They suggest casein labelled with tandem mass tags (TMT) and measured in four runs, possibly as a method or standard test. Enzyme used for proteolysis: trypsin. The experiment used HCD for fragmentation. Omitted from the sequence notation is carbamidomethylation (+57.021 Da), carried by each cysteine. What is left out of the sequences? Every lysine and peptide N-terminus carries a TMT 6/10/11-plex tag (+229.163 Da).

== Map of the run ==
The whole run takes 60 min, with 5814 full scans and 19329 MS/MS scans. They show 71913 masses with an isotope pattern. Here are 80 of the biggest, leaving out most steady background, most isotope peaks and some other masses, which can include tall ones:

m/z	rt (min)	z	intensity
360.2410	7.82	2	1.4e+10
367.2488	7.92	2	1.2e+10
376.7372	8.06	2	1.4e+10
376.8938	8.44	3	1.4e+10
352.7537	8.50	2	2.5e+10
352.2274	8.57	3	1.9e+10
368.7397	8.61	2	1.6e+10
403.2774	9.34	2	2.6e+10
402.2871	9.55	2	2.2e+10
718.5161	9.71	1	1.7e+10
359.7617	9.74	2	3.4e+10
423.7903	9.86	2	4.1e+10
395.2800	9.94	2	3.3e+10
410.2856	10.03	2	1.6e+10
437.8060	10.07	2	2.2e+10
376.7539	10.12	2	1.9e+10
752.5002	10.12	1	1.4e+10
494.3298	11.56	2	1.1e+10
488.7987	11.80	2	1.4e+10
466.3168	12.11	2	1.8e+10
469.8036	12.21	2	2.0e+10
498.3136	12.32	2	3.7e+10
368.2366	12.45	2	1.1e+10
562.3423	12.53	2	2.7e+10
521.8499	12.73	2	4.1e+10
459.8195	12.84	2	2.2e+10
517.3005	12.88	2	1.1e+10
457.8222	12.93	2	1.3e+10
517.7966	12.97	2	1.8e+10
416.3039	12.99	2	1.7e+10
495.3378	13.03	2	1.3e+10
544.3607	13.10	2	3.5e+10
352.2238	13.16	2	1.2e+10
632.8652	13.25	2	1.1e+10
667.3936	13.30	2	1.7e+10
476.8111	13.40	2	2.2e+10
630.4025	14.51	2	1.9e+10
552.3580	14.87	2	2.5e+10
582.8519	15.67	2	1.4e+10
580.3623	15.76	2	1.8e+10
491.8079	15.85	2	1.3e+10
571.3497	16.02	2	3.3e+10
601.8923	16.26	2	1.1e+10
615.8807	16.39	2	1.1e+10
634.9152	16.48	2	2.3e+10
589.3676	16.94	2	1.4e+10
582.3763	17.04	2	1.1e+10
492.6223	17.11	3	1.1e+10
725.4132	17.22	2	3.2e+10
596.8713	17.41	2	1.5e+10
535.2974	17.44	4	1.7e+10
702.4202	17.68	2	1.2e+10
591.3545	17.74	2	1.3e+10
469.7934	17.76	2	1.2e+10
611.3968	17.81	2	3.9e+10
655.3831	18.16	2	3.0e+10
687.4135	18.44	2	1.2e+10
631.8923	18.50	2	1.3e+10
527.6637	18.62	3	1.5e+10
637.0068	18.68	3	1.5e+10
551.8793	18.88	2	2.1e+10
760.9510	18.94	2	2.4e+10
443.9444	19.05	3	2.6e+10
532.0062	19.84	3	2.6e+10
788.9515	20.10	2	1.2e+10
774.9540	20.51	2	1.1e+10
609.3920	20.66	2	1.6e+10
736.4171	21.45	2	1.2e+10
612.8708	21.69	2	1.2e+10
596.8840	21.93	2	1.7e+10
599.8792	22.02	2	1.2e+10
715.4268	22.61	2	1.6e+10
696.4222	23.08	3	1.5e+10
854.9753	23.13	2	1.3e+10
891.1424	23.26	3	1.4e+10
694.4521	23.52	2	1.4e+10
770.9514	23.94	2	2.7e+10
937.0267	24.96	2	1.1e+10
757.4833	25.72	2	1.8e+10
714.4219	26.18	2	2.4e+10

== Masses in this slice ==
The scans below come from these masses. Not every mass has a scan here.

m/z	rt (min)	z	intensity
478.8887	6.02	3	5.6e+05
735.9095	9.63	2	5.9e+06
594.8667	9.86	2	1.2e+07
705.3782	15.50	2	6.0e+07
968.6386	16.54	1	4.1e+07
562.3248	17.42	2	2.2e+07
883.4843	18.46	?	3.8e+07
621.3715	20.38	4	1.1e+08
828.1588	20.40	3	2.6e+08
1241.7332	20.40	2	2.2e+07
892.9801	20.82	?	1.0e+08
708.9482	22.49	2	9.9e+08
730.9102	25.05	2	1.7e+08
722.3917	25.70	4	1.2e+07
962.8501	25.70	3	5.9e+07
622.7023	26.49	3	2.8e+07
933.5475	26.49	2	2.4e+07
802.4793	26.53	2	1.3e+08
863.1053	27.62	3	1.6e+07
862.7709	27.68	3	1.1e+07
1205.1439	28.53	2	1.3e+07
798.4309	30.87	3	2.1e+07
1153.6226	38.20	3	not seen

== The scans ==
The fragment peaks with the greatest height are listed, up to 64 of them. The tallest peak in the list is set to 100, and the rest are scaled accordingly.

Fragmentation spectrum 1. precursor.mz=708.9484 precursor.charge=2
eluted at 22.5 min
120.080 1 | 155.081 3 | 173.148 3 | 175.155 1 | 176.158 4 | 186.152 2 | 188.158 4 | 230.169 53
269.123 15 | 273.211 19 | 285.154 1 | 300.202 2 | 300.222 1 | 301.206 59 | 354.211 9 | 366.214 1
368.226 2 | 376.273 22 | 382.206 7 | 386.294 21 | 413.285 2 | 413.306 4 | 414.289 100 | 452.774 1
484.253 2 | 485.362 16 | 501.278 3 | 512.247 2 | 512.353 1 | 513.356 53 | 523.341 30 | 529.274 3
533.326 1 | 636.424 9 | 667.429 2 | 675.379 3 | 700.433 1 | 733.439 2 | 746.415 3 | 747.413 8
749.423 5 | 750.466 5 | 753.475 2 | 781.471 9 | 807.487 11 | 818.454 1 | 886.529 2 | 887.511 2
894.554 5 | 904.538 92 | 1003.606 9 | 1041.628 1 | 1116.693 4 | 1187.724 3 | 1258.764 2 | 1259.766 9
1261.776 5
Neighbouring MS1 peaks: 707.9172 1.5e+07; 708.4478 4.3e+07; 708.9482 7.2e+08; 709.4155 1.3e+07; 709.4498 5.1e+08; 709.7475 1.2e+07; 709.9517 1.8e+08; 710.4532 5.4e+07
Rank 1: ALVPGNIFK
Probability correct: 99%
Explained peaks:
120.080,immonium F
155.081,internal PG
230.169,tag ion
269.123,internal PGN
273.211,a1+
285.154,internal GNI
301.206,b1+
376.273,y1+
382.206,internal PGNI
386.294,a2+
414.289,b2+
452.774,y6++
485.362,a3+
513.356,b3+
523.341,y2+
529.274,internal PGNIF
636.424,y3+
667.429,b5+
700.433,precursor-NH3++
733.439,y4-NH3+
750.466,y4+
753.475,a6+
781.471,b6+
807.487,y5+
887.511,y6-NH3+
894.554,b7+
904.538,y6+
1003.606,y7+
1041.628,b8+
1116.693,y8+

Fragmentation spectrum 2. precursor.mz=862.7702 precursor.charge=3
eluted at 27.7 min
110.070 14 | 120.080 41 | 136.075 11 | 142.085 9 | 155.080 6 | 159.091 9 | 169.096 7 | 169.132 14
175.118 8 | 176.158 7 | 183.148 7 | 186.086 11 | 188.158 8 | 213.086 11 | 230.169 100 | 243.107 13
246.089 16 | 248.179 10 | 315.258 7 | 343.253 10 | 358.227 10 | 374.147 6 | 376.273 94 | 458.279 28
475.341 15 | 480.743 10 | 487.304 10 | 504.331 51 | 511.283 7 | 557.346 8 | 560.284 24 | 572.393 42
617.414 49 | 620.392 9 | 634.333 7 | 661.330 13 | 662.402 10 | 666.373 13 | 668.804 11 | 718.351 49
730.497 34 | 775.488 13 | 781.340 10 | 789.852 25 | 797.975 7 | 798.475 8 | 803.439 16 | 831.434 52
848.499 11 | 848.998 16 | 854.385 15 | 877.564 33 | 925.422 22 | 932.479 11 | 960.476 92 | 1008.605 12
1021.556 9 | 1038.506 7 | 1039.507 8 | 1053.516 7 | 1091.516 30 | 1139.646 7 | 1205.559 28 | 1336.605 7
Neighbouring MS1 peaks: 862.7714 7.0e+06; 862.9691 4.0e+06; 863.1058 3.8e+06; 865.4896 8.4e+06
Rank 1: QSDTGLEMNMGNAMFLLQK
Probability correct: 99%
Explained peaks:
120.080,immonium F
186.086,internal NA
230.169,tag ion
243.107,internal GNA
246.089,internal MN
358.227,b1+
374.147,internal MGNA
376.273,y1+
487.304,y2-NH3+
504.331,y2+
560.284,b3+
617.414,y3+
661.330,b4+
718.351,b5+
730.497,y4+
803.439,a6+
831.434,b6+
877.564,y5+
932.479,a7+
960.476,b7+
1008.605,y6+
1091.516,b8+
1205.559,b9+
1336.605,b10+

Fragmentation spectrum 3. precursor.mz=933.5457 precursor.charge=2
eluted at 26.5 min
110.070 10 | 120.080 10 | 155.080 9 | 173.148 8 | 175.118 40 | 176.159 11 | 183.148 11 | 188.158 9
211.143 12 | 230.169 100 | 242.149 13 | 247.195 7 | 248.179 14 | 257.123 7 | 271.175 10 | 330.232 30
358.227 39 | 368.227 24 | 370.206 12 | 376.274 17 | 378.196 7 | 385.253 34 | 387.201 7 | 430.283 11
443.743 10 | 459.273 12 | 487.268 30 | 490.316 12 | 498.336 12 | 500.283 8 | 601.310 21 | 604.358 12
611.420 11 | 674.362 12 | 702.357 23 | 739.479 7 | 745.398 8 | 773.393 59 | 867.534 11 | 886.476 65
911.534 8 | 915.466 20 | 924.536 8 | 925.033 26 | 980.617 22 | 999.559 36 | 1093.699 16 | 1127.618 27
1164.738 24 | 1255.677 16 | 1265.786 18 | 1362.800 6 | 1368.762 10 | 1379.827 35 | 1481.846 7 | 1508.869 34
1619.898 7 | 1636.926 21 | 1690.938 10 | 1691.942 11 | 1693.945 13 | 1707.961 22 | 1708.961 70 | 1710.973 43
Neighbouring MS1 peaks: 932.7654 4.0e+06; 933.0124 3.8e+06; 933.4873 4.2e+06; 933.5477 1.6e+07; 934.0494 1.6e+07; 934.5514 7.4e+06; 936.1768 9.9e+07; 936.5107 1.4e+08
Rank 1: QENTAILQQLLPLR
Probability correct: 99%
Explained peaks:
175.118,y1+
183.148,internal LP-CO
211.143,internal LP
230.169,tag ion
242.149,internal LQ
257.123,internal QQ
271.175,y2-NH3+
330.232,a1+
358.227,b1+
368.227,y3-NH3+
370.206,internal LQQ
385.253,y3+
459.273,a2+
487.268,b2+
498.336,y4+
601.310,b3+
611.420,y5+
674.362,a4+
702.357,b4+
739.479,y6+
745.398,a5+
773.393,b5+
867.534,y7+
886.476,b6+
924.536,precursor-H2O++
925.033,precursor-NH3++
980.617,y8+
999.559,b7+
1093.699,y9+
1127.618,b8+
1164.738,y10+
1255.677,b9+
1265.786,y11+
1362.800,y12-NH3+
1368.762,b10+
1379.827,y12+
1481.846,b11+
1508.869,y13+

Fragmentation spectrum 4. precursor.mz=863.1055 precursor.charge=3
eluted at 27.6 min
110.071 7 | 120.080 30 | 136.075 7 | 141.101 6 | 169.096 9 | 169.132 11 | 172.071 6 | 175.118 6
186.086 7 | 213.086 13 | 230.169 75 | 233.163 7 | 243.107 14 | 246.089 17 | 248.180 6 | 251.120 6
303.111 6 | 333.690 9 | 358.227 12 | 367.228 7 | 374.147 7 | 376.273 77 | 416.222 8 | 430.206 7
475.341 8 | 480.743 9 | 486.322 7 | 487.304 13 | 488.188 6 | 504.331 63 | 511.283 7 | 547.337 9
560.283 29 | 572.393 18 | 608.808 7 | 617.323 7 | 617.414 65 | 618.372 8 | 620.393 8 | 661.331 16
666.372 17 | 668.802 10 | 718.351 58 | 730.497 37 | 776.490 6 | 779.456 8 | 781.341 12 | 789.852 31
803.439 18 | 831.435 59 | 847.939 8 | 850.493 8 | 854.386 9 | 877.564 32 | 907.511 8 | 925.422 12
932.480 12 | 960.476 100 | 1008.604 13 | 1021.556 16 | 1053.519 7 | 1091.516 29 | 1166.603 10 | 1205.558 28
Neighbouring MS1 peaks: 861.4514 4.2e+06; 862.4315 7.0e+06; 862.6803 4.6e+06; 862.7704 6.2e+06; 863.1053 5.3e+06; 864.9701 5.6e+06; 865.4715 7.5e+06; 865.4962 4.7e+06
Rank 1: QSDTGLEMNMGNAMFLLQK at M+1
Probability correct: 99%
Explained peaks:
120.080,immonium F
172.071,internal GN
186.086,internal NA
230.169,tag ion
243.107,internal GNA
246.089,internal MN
303.111,internal NMG
358.227,b1+
374.147,internal MGNA
376.273,y1+
486.322,y2-H2O+
487.304,y2-NH3+
504.331,y2+
560.283,b3+
617.414,y3+
661.331,b4+
718.351,b5+
730.497,y4+
803.439,a6+
831.435,b6+
877.564,y5+
932.480,a7+
960.476,b7+
1008.604,y6+
1091.516,b8+
1205.558,b9+

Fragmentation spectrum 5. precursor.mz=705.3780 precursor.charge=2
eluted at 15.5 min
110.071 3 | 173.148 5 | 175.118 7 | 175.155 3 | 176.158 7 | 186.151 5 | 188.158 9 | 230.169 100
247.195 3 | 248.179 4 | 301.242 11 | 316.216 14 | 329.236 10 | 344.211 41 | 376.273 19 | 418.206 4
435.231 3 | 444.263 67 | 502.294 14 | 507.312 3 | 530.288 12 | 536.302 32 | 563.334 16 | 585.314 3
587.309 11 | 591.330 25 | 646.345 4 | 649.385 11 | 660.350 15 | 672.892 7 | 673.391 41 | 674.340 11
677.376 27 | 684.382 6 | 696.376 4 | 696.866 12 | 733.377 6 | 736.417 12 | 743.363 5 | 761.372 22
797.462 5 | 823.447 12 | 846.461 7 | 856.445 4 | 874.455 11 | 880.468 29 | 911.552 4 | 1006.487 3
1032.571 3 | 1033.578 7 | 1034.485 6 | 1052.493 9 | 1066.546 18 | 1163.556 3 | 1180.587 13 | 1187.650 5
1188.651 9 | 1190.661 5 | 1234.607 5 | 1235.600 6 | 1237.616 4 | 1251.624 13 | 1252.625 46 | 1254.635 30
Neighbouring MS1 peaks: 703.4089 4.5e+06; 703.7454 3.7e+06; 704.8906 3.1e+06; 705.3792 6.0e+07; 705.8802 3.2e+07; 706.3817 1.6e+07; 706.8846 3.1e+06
Rank 1: NWGSSICK
Probability correct: 99%
Explained peaks:
230.169,tag ion
316.216,a1+
344.211,b1+
376.273,y1+
502.294,a2+
530.288,b2+
536.302,y2+
587.309,b3+
646.345,a4+
649.385,y3+
674.340,b4+
696.376,precursor-H2O++
696.866,precursor-NH3++
733.377,a5+
736.417,y4+
743.363,b5-H2O+
761.372,b5+
823.447,y5+
846.461,a6+
856.445,b6-H2O+
874.455,b6+
880.468,y6+
1006.487,a7+
1034.485,b7+
1066.546,y7+

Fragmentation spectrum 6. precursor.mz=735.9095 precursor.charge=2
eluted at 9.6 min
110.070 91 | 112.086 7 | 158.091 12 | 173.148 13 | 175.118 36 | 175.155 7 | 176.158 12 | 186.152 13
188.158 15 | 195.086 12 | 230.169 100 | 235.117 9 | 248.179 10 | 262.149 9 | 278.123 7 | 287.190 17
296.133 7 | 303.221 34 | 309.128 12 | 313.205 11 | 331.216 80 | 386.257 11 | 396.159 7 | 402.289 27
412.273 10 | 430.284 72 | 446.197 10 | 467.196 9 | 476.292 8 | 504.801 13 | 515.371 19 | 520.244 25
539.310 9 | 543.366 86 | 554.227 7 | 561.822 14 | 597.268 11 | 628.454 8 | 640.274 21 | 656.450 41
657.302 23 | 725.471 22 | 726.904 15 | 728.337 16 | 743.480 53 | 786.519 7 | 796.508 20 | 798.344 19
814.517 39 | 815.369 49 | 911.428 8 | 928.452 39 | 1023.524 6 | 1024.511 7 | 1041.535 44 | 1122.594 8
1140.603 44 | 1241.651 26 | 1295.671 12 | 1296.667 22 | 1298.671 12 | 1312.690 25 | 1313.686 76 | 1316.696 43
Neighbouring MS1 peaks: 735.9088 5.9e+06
Rank 1: TVLISAHGNSSR
Probability correct: 99%
Explained peaks:
110.070,immonium H
112.086,immonium R-NH3
158.091,y1-NH3+
175.118,y1+
195.086,internal HG
230.169,tag ion
262.149,y2+
278.123,internal SAH-H2O
296.133,internal SAH
303.221,a1+
309.128,internal HGN
331.216,b1+
396.159,internal HGNS
402.289,a2+
412.273,b2-H2O+
430.284,b2+
446.197,y4-NH3+
476.292,b7++
504.801,b8++
515.371,a3+
520.244,y5+
543.366,b3+
561.822,b9++
628.454,a4+
640.274,y6-NH3+
656.450,b4+
657.302,y6+
725.471,b5-H2O+
726.904,precursor-H2O++
728.337,y7+
743.480,b5+
786.519,a6+
796.508,b6-H2O+
798.344,y8-NH3+
814.517,b6+
815.369,y8+
911.428,y9-NH3+
928.452,y9+
1023.524,y10-H2O+
1024.511,y10-NH3+
1041.535,y10+
1122.594,y11-H2O+
1140.603,y11+

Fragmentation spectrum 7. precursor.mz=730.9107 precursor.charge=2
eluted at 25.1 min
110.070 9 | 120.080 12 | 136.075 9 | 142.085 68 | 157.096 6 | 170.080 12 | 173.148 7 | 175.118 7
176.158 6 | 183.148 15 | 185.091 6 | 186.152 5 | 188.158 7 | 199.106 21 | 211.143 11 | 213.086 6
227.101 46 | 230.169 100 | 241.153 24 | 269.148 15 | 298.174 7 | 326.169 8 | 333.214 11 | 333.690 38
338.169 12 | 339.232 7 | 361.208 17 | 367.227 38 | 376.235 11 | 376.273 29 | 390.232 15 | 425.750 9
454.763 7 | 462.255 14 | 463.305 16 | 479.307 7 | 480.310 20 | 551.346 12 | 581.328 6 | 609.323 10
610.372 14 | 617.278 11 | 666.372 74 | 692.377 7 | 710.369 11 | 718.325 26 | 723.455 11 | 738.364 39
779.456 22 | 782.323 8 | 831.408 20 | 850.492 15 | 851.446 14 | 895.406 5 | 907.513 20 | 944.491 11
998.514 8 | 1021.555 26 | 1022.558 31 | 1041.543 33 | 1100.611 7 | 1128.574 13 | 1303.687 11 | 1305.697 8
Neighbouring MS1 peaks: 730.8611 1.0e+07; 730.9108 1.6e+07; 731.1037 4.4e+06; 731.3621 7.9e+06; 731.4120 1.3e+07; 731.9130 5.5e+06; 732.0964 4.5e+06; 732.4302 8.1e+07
Rank 1: MTFELFSK
Probability correct: 99%
Explained peaks:
120.080,immonium F
230.169,tag ion
333.214,a1+
361.208,b1+
376.273,y1+
462.255,b2+
463.305,y2+
581.328,a3+
609.323,b3+
610.372,y3+
710.369,a4+
723.455,y4+
738.364,b4+
851.446,b5+
998.514,b6+
1100.611,y7+

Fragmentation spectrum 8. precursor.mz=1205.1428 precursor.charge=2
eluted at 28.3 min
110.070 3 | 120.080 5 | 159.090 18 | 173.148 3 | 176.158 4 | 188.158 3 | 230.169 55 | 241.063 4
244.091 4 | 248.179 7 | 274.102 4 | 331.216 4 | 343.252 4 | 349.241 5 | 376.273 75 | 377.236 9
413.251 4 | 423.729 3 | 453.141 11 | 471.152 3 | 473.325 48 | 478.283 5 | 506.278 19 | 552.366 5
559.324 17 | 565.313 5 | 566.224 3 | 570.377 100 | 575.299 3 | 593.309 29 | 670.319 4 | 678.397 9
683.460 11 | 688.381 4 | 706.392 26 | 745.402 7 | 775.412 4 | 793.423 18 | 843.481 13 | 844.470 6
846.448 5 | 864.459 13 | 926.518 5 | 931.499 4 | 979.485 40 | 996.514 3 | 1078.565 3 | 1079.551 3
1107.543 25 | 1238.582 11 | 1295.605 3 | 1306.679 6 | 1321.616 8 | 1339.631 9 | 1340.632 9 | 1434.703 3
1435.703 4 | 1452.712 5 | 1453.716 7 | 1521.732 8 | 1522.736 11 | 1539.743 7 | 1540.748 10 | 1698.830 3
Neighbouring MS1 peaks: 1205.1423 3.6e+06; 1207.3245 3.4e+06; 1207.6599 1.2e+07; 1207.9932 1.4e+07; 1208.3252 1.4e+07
Rank 1: TIDWVSFVEIM[Oxidation]PQNQK
Probability correct: 90%
Explained peaks:
120.080,immonium F
159.090,immonium W
230.169,tag ion
331.216,b1+
376.273,y1+
559.324,b3+
745.402,b4+
843.481,y5+
844.470,b5+
926.518,y6-CH4SO+
931.499,b6+
1078.565,b7+
1306.679,b9+
Another precursor seems to contribute: FESISADQMTLSWLPPK [z=2] - y2+ 473.325, b2+ 506.278, y3+ 570.377, b3+ 593.309, y4+ 683.460, b4+ 706.392, b5+ 793.423, b6+ 864.459, b7+ 979.485, b8+ 1107.543, b9+ 1238.582, b10+ 1339.631, b11+ 1452.712, b12+ 1539.743

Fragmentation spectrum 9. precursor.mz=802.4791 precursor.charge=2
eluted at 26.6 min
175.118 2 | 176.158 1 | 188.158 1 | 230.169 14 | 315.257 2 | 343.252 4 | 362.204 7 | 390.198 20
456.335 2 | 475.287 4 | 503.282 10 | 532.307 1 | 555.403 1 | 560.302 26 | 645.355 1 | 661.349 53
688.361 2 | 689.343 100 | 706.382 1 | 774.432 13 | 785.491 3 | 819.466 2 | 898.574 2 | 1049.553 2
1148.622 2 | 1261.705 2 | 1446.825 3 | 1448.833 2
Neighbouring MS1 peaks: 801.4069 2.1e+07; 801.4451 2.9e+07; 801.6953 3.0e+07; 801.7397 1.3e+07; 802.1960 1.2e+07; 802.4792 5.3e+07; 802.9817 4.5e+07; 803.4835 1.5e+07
Rank 1: LIVTELPVSFTR
Probability correct: 90%
Explained peaks:
175.118,y1+
230.169,tag ion
315.257,a1+
343.252,b1+
456.335,b2+
555.403,b3+
706.382,y6+
785.491,b5+
819.466,y7+
898.574,b6+
1049.553,y9+
1148.622,y10+
1261.705,y11+

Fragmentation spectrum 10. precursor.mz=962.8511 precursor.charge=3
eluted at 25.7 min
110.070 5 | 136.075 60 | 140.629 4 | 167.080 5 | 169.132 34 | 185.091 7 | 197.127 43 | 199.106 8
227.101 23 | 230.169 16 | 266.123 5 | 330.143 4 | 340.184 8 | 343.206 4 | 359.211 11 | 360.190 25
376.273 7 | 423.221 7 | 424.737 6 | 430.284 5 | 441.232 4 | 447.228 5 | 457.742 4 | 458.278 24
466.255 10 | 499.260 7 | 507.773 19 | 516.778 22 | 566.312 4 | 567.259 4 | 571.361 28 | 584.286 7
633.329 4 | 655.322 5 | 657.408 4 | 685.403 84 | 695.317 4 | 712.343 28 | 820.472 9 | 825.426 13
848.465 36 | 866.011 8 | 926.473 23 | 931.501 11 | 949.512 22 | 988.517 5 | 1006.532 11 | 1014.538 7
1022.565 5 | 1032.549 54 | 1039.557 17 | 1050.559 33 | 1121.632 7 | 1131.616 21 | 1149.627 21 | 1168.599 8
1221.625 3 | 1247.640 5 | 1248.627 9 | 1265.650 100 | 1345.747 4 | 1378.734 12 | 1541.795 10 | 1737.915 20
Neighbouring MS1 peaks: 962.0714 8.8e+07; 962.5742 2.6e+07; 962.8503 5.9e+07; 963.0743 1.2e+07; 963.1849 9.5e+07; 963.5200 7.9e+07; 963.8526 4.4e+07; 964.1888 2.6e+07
Rank 1: EVLNYTTVPVYLPEITIGAHQGSR
Probability correct: 99%
Explained peaks:
110.070,immonium H
136.075,immonium Y
169.132,internal VP-CO
197.127,internal VP
199.106,internal PE-CO
227.101,internal PE
230.169,tag ion
266.123,internal HQ
340.184,internal LPE
359.211,b1+
360.190,internal PVY
430.284,a2+
441.232,internal PEIT
447.228,y4+
458.278,b2+
567.259,y5-NH3+
571.361,b3+
584.286,y5+
633.329,y12++
655.322,y6+
657.408,a4+
685.403,b4+
695.317,y7-NH3+
712.343,y7+
820.472,a5+
825.426,y8+
848.465,b5+
926.473,y9+
931.501,b6-H2O+
949.512,b6+
1022.565,a7+
1032.549,b7-H2O+
1039.557,y10+
1050.559,b7+
1121.632,a8+
1131.616,b8-H2O+
1149.627,b8+
1168.599,y11+
1247.640,y12-H2O+
1248.627,y12-NH3+
1265.650,y12+
1345.747,b10+
1378.734,y13+
1541.795,y14+
1737.915,y16+

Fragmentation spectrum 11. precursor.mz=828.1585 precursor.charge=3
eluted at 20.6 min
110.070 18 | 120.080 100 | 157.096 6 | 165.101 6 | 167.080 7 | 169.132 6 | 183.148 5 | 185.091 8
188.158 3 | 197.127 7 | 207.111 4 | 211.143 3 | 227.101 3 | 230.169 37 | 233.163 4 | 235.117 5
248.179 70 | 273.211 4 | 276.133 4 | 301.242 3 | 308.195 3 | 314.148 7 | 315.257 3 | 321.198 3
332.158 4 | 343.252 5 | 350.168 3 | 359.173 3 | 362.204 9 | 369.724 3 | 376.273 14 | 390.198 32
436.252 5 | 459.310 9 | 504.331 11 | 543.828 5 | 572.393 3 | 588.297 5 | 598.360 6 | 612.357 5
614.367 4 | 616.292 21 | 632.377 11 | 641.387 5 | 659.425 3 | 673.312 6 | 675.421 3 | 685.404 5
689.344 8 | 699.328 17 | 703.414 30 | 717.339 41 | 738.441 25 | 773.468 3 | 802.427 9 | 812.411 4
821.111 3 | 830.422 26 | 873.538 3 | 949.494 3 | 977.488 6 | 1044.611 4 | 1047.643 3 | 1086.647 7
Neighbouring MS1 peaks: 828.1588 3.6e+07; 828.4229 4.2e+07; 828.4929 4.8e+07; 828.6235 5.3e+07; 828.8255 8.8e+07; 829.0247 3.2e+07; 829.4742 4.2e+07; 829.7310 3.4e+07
Rank 1: ISTTAPPIQSPLPVIPHQK
Probability correct: 90%
Explained peaks:
110.070,immonium H
230.169,tag ion
308.195,internal PPI
315.257,a1+
321.198,y3++
343.252,b1+
369.724,y4++
376.273,y1+
436.252,internal PPIQ
504.331,y2+
614.367,b4-H2O+
632.377,b4+
641.387,y3+
675.421,a5+
685.404,b5-H2O+
703.414,b5+
738.441,y4+
1047.643,y7+

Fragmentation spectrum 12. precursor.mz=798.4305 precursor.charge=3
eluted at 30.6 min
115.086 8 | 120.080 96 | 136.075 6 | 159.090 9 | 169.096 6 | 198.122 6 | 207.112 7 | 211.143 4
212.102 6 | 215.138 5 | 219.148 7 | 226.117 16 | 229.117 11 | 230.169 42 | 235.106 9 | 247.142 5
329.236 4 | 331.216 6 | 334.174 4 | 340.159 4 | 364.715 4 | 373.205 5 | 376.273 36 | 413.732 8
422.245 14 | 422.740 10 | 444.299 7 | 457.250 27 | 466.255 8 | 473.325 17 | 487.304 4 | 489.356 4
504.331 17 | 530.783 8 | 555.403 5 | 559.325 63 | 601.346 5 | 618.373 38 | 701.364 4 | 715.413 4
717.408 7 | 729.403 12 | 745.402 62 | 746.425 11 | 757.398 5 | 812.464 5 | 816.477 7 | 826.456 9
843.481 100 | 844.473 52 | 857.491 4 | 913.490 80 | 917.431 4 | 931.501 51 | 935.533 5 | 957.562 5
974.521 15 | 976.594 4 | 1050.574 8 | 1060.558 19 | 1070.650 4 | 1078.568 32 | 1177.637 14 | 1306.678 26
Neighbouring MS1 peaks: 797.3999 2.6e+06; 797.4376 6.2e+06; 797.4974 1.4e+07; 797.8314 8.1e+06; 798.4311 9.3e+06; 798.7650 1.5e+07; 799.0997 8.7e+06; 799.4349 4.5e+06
Against scan 8, the neutral mass is about 16.00 Da lighter. Recurring here: that scan's b3+, b4+, b5+, b6+, b7+, b9+, y1+ and y5+.
Rank 1: TIDWVSFVEIMPQNQK
Probability correct: 99%
Explained peaks:
120.080,immonium F
159.090,immonium W
198.122,internal PQ-CO
207.112,internal SF-CO
219.148,internal FV-CO
226.117,internal PQ
229.117,internal ID
230.169,tag ion
235.106,internal SF
247.142,internal FV
331.216,b1+
334.174,internal VSF
340.159,internal PQN
376.273,y1+
413.732,y5-NH3++
422.245,y5++
444.299,b2+
487.304,y2-NH3+
504.331,y2+
559.325,b3+
601.346,y3-NH3+
618.373,y3+
717.408,a4+
729.403,y4-NH3+
745.402,b4+
746.425,y4+
816.477,a5+
826.456,b5-H2O+
843.481,y5+
844.473,b5+
913.490,b6-H2O+
931.501,b6+
974.521,y6+
1050.574,a7+
1060.558,b7-H2O+
1078.568,b7+
1177.637,b8+
1306.678,b9+

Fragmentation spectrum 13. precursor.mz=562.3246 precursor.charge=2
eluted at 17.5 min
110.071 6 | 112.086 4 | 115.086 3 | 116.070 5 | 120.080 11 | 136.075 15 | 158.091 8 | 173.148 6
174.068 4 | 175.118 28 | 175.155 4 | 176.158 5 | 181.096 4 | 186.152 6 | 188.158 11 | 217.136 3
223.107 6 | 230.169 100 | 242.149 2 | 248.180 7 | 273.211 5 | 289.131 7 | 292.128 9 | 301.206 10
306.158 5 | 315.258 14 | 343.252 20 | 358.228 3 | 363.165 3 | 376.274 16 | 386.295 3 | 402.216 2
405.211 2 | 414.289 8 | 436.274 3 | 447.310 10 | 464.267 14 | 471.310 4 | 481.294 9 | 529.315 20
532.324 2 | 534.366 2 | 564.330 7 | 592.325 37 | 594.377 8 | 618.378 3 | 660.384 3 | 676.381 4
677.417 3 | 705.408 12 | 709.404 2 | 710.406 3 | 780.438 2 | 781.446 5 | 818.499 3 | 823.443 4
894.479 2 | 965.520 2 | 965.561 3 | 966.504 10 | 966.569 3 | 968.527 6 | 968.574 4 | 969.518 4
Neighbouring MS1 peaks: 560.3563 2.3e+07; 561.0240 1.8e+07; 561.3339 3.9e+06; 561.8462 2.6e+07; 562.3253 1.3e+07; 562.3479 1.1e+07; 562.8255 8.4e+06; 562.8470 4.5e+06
Rank 1: AYQILMR
Probability correct: 99%
Explained peaks:
112.086,immonium R-NH3
136.075,immonium Y
158.091,y1-NH3+
175.118,y1+
230.169,tag ion
273.211,a1+
289.131,y2-NH3+
301.206,b1+
306.158,y2+
402.216,y3-NH3+
405.211,internal YQI
436.274,a2+
464.267,b2+
532.324,y4+
564.330,a3+
592.325,b3+
660.384,y5+
677.417,a4+
705.408,b4+
818.499,b5+
823.443,y6+

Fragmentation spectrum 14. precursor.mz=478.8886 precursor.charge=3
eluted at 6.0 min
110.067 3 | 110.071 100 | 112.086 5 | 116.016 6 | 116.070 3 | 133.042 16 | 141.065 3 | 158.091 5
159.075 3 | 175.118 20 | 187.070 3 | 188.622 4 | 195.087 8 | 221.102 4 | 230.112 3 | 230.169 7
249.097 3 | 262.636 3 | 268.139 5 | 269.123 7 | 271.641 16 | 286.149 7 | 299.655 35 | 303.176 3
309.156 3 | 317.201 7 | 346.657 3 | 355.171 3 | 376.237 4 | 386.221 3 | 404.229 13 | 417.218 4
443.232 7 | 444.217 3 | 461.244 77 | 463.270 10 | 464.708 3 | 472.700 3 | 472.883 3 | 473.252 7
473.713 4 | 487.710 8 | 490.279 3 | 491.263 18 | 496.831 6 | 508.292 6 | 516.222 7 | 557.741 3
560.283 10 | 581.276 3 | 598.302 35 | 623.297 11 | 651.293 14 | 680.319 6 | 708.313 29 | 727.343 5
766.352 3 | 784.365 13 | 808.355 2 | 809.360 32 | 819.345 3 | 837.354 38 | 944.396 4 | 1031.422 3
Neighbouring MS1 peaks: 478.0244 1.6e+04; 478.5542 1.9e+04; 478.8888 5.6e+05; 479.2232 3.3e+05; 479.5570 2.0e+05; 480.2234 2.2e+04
Rank 1: SSSCGEHGTQR
Probability correct: 99%
Explained peaks:
110.071,immonium H
112.086,immonium R-NH3
133.042,immonium C(cam)
141.065,internal GT-H2O
158.091,y1-NH3+
159.075,internal GT
175.118,y1+
187.070,internal GE
195.087,internal HG
230.112,internal TQ
230.169,tag ion
286.149,y2-NH3+
299.655,y5++
303.176,y2+
317.201,b1+
355.171,y6-H2O++
376.237,a2+
386.221,b2-H2O+
404.229,b2+
443.232,y4-H2O+
444.217,y4-NH3+
461.244,y4+
463.270,a3+
472.700,y8++
472.883,precursor-H2O+++
473.252,b3-H2O+
487.710,b7++
491.263,b3+
516.222,b8++
557.741,b9-H2O++
581.276,y5-NH3+
598.302,y5+
623.297,a4+
651.293,b4+
680.319,a5+
708.313,b5+
727.343,y6+
766.352,y7-H2O+
784.365,y7+
809.360,a6+
819.345,b6-H2O+
837.354,b6+
944.396,y8+

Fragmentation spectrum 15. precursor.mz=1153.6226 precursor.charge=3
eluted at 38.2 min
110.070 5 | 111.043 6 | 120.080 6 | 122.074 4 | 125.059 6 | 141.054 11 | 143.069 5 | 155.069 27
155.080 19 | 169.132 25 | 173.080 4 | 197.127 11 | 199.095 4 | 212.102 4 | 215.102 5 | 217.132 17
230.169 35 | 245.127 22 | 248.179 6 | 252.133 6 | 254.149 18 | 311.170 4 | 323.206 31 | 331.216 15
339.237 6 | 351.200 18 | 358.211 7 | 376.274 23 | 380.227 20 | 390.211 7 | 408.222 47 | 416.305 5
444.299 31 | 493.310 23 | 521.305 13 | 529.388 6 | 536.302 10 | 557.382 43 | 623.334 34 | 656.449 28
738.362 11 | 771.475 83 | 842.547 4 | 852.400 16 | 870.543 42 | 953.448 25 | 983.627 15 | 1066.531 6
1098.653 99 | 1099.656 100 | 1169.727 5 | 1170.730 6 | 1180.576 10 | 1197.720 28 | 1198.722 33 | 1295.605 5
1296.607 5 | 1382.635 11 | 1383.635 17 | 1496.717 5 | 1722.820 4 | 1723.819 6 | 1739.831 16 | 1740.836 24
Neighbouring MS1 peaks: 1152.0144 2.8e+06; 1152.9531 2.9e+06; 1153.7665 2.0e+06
Rank 1: no confident match

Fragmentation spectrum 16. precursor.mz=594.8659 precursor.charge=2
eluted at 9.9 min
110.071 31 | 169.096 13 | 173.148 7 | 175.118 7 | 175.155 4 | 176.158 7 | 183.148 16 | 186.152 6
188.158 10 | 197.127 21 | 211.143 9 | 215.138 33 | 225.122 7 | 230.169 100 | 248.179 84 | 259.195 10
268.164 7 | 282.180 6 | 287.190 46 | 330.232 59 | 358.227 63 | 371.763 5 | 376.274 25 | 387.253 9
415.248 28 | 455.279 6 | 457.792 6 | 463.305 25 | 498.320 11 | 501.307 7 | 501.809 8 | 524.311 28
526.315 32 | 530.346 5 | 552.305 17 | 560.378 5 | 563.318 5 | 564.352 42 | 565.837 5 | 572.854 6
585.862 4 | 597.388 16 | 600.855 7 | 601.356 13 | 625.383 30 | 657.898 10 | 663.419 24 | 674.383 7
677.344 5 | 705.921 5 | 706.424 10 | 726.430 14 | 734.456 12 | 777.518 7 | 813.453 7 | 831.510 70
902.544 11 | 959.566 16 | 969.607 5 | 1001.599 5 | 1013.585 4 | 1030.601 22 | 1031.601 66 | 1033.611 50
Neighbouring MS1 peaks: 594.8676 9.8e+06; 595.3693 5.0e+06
Rank 1: GAPAVTSK
Probability correct: 98%
Explained peaks:
230.169,tag ion
259.195,a1+
268.164,internal PAV
287.190,b1+
330.232,a2+
358.227,b2+
376.274,y1+
455.279,b3+
463.305,y2+
498.320,a4+
526.315,b4+
564.352,y3+
585.862,precursor-H2O++
597.388,a5+
625.383,b5+
663.419,y4+
726.430,b6+
734.456,y5+
831.510,y6+
902.544,y7+

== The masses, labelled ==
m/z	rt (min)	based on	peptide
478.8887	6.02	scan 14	SSSCGEHGTQR
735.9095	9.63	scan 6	TVLISAHGNSSR
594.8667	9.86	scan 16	GAPAVTSK
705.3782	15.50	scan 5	NWGSSICK
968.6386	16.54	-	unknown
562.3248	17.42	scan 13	AYQILMR
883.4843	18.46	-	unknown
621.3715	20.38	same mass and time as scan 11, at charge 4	ISTTAPPIQSPLPVIPHQK
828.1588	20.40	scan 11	ISTTAPPIQSPLPVIPHQK
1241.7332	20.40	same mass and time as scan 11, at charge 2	ISTTAPPIQSPLPVIPHQK
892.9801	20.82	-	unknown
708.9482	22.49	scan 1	ALVPGNIFK
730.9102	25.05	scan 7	MTFELFSK
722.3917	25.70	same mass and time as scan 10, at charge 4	EVLNYTTVPVYLPEITIGAHQGSR
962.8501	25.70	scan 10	EVLNYTTVPVYLPEITIGAHQGSR
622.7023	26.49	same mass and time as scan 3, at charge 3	QENTAILQQLLPLR
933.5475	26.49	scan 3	QENTAILQQLLPLR
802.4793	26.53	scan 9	LIVTELPVSFTR
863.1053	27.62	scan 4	QSDTGLEMNMGNAMFLLQK at M+1
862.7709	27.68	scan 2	QSDTGLEMNMGNAMFLLQK
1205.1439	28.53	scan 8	TIDWVSFVEIM[Oxidation]PQNQK
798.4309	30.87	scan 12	TIDWVSFVEIMPQNQK
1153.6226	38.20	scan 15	unknown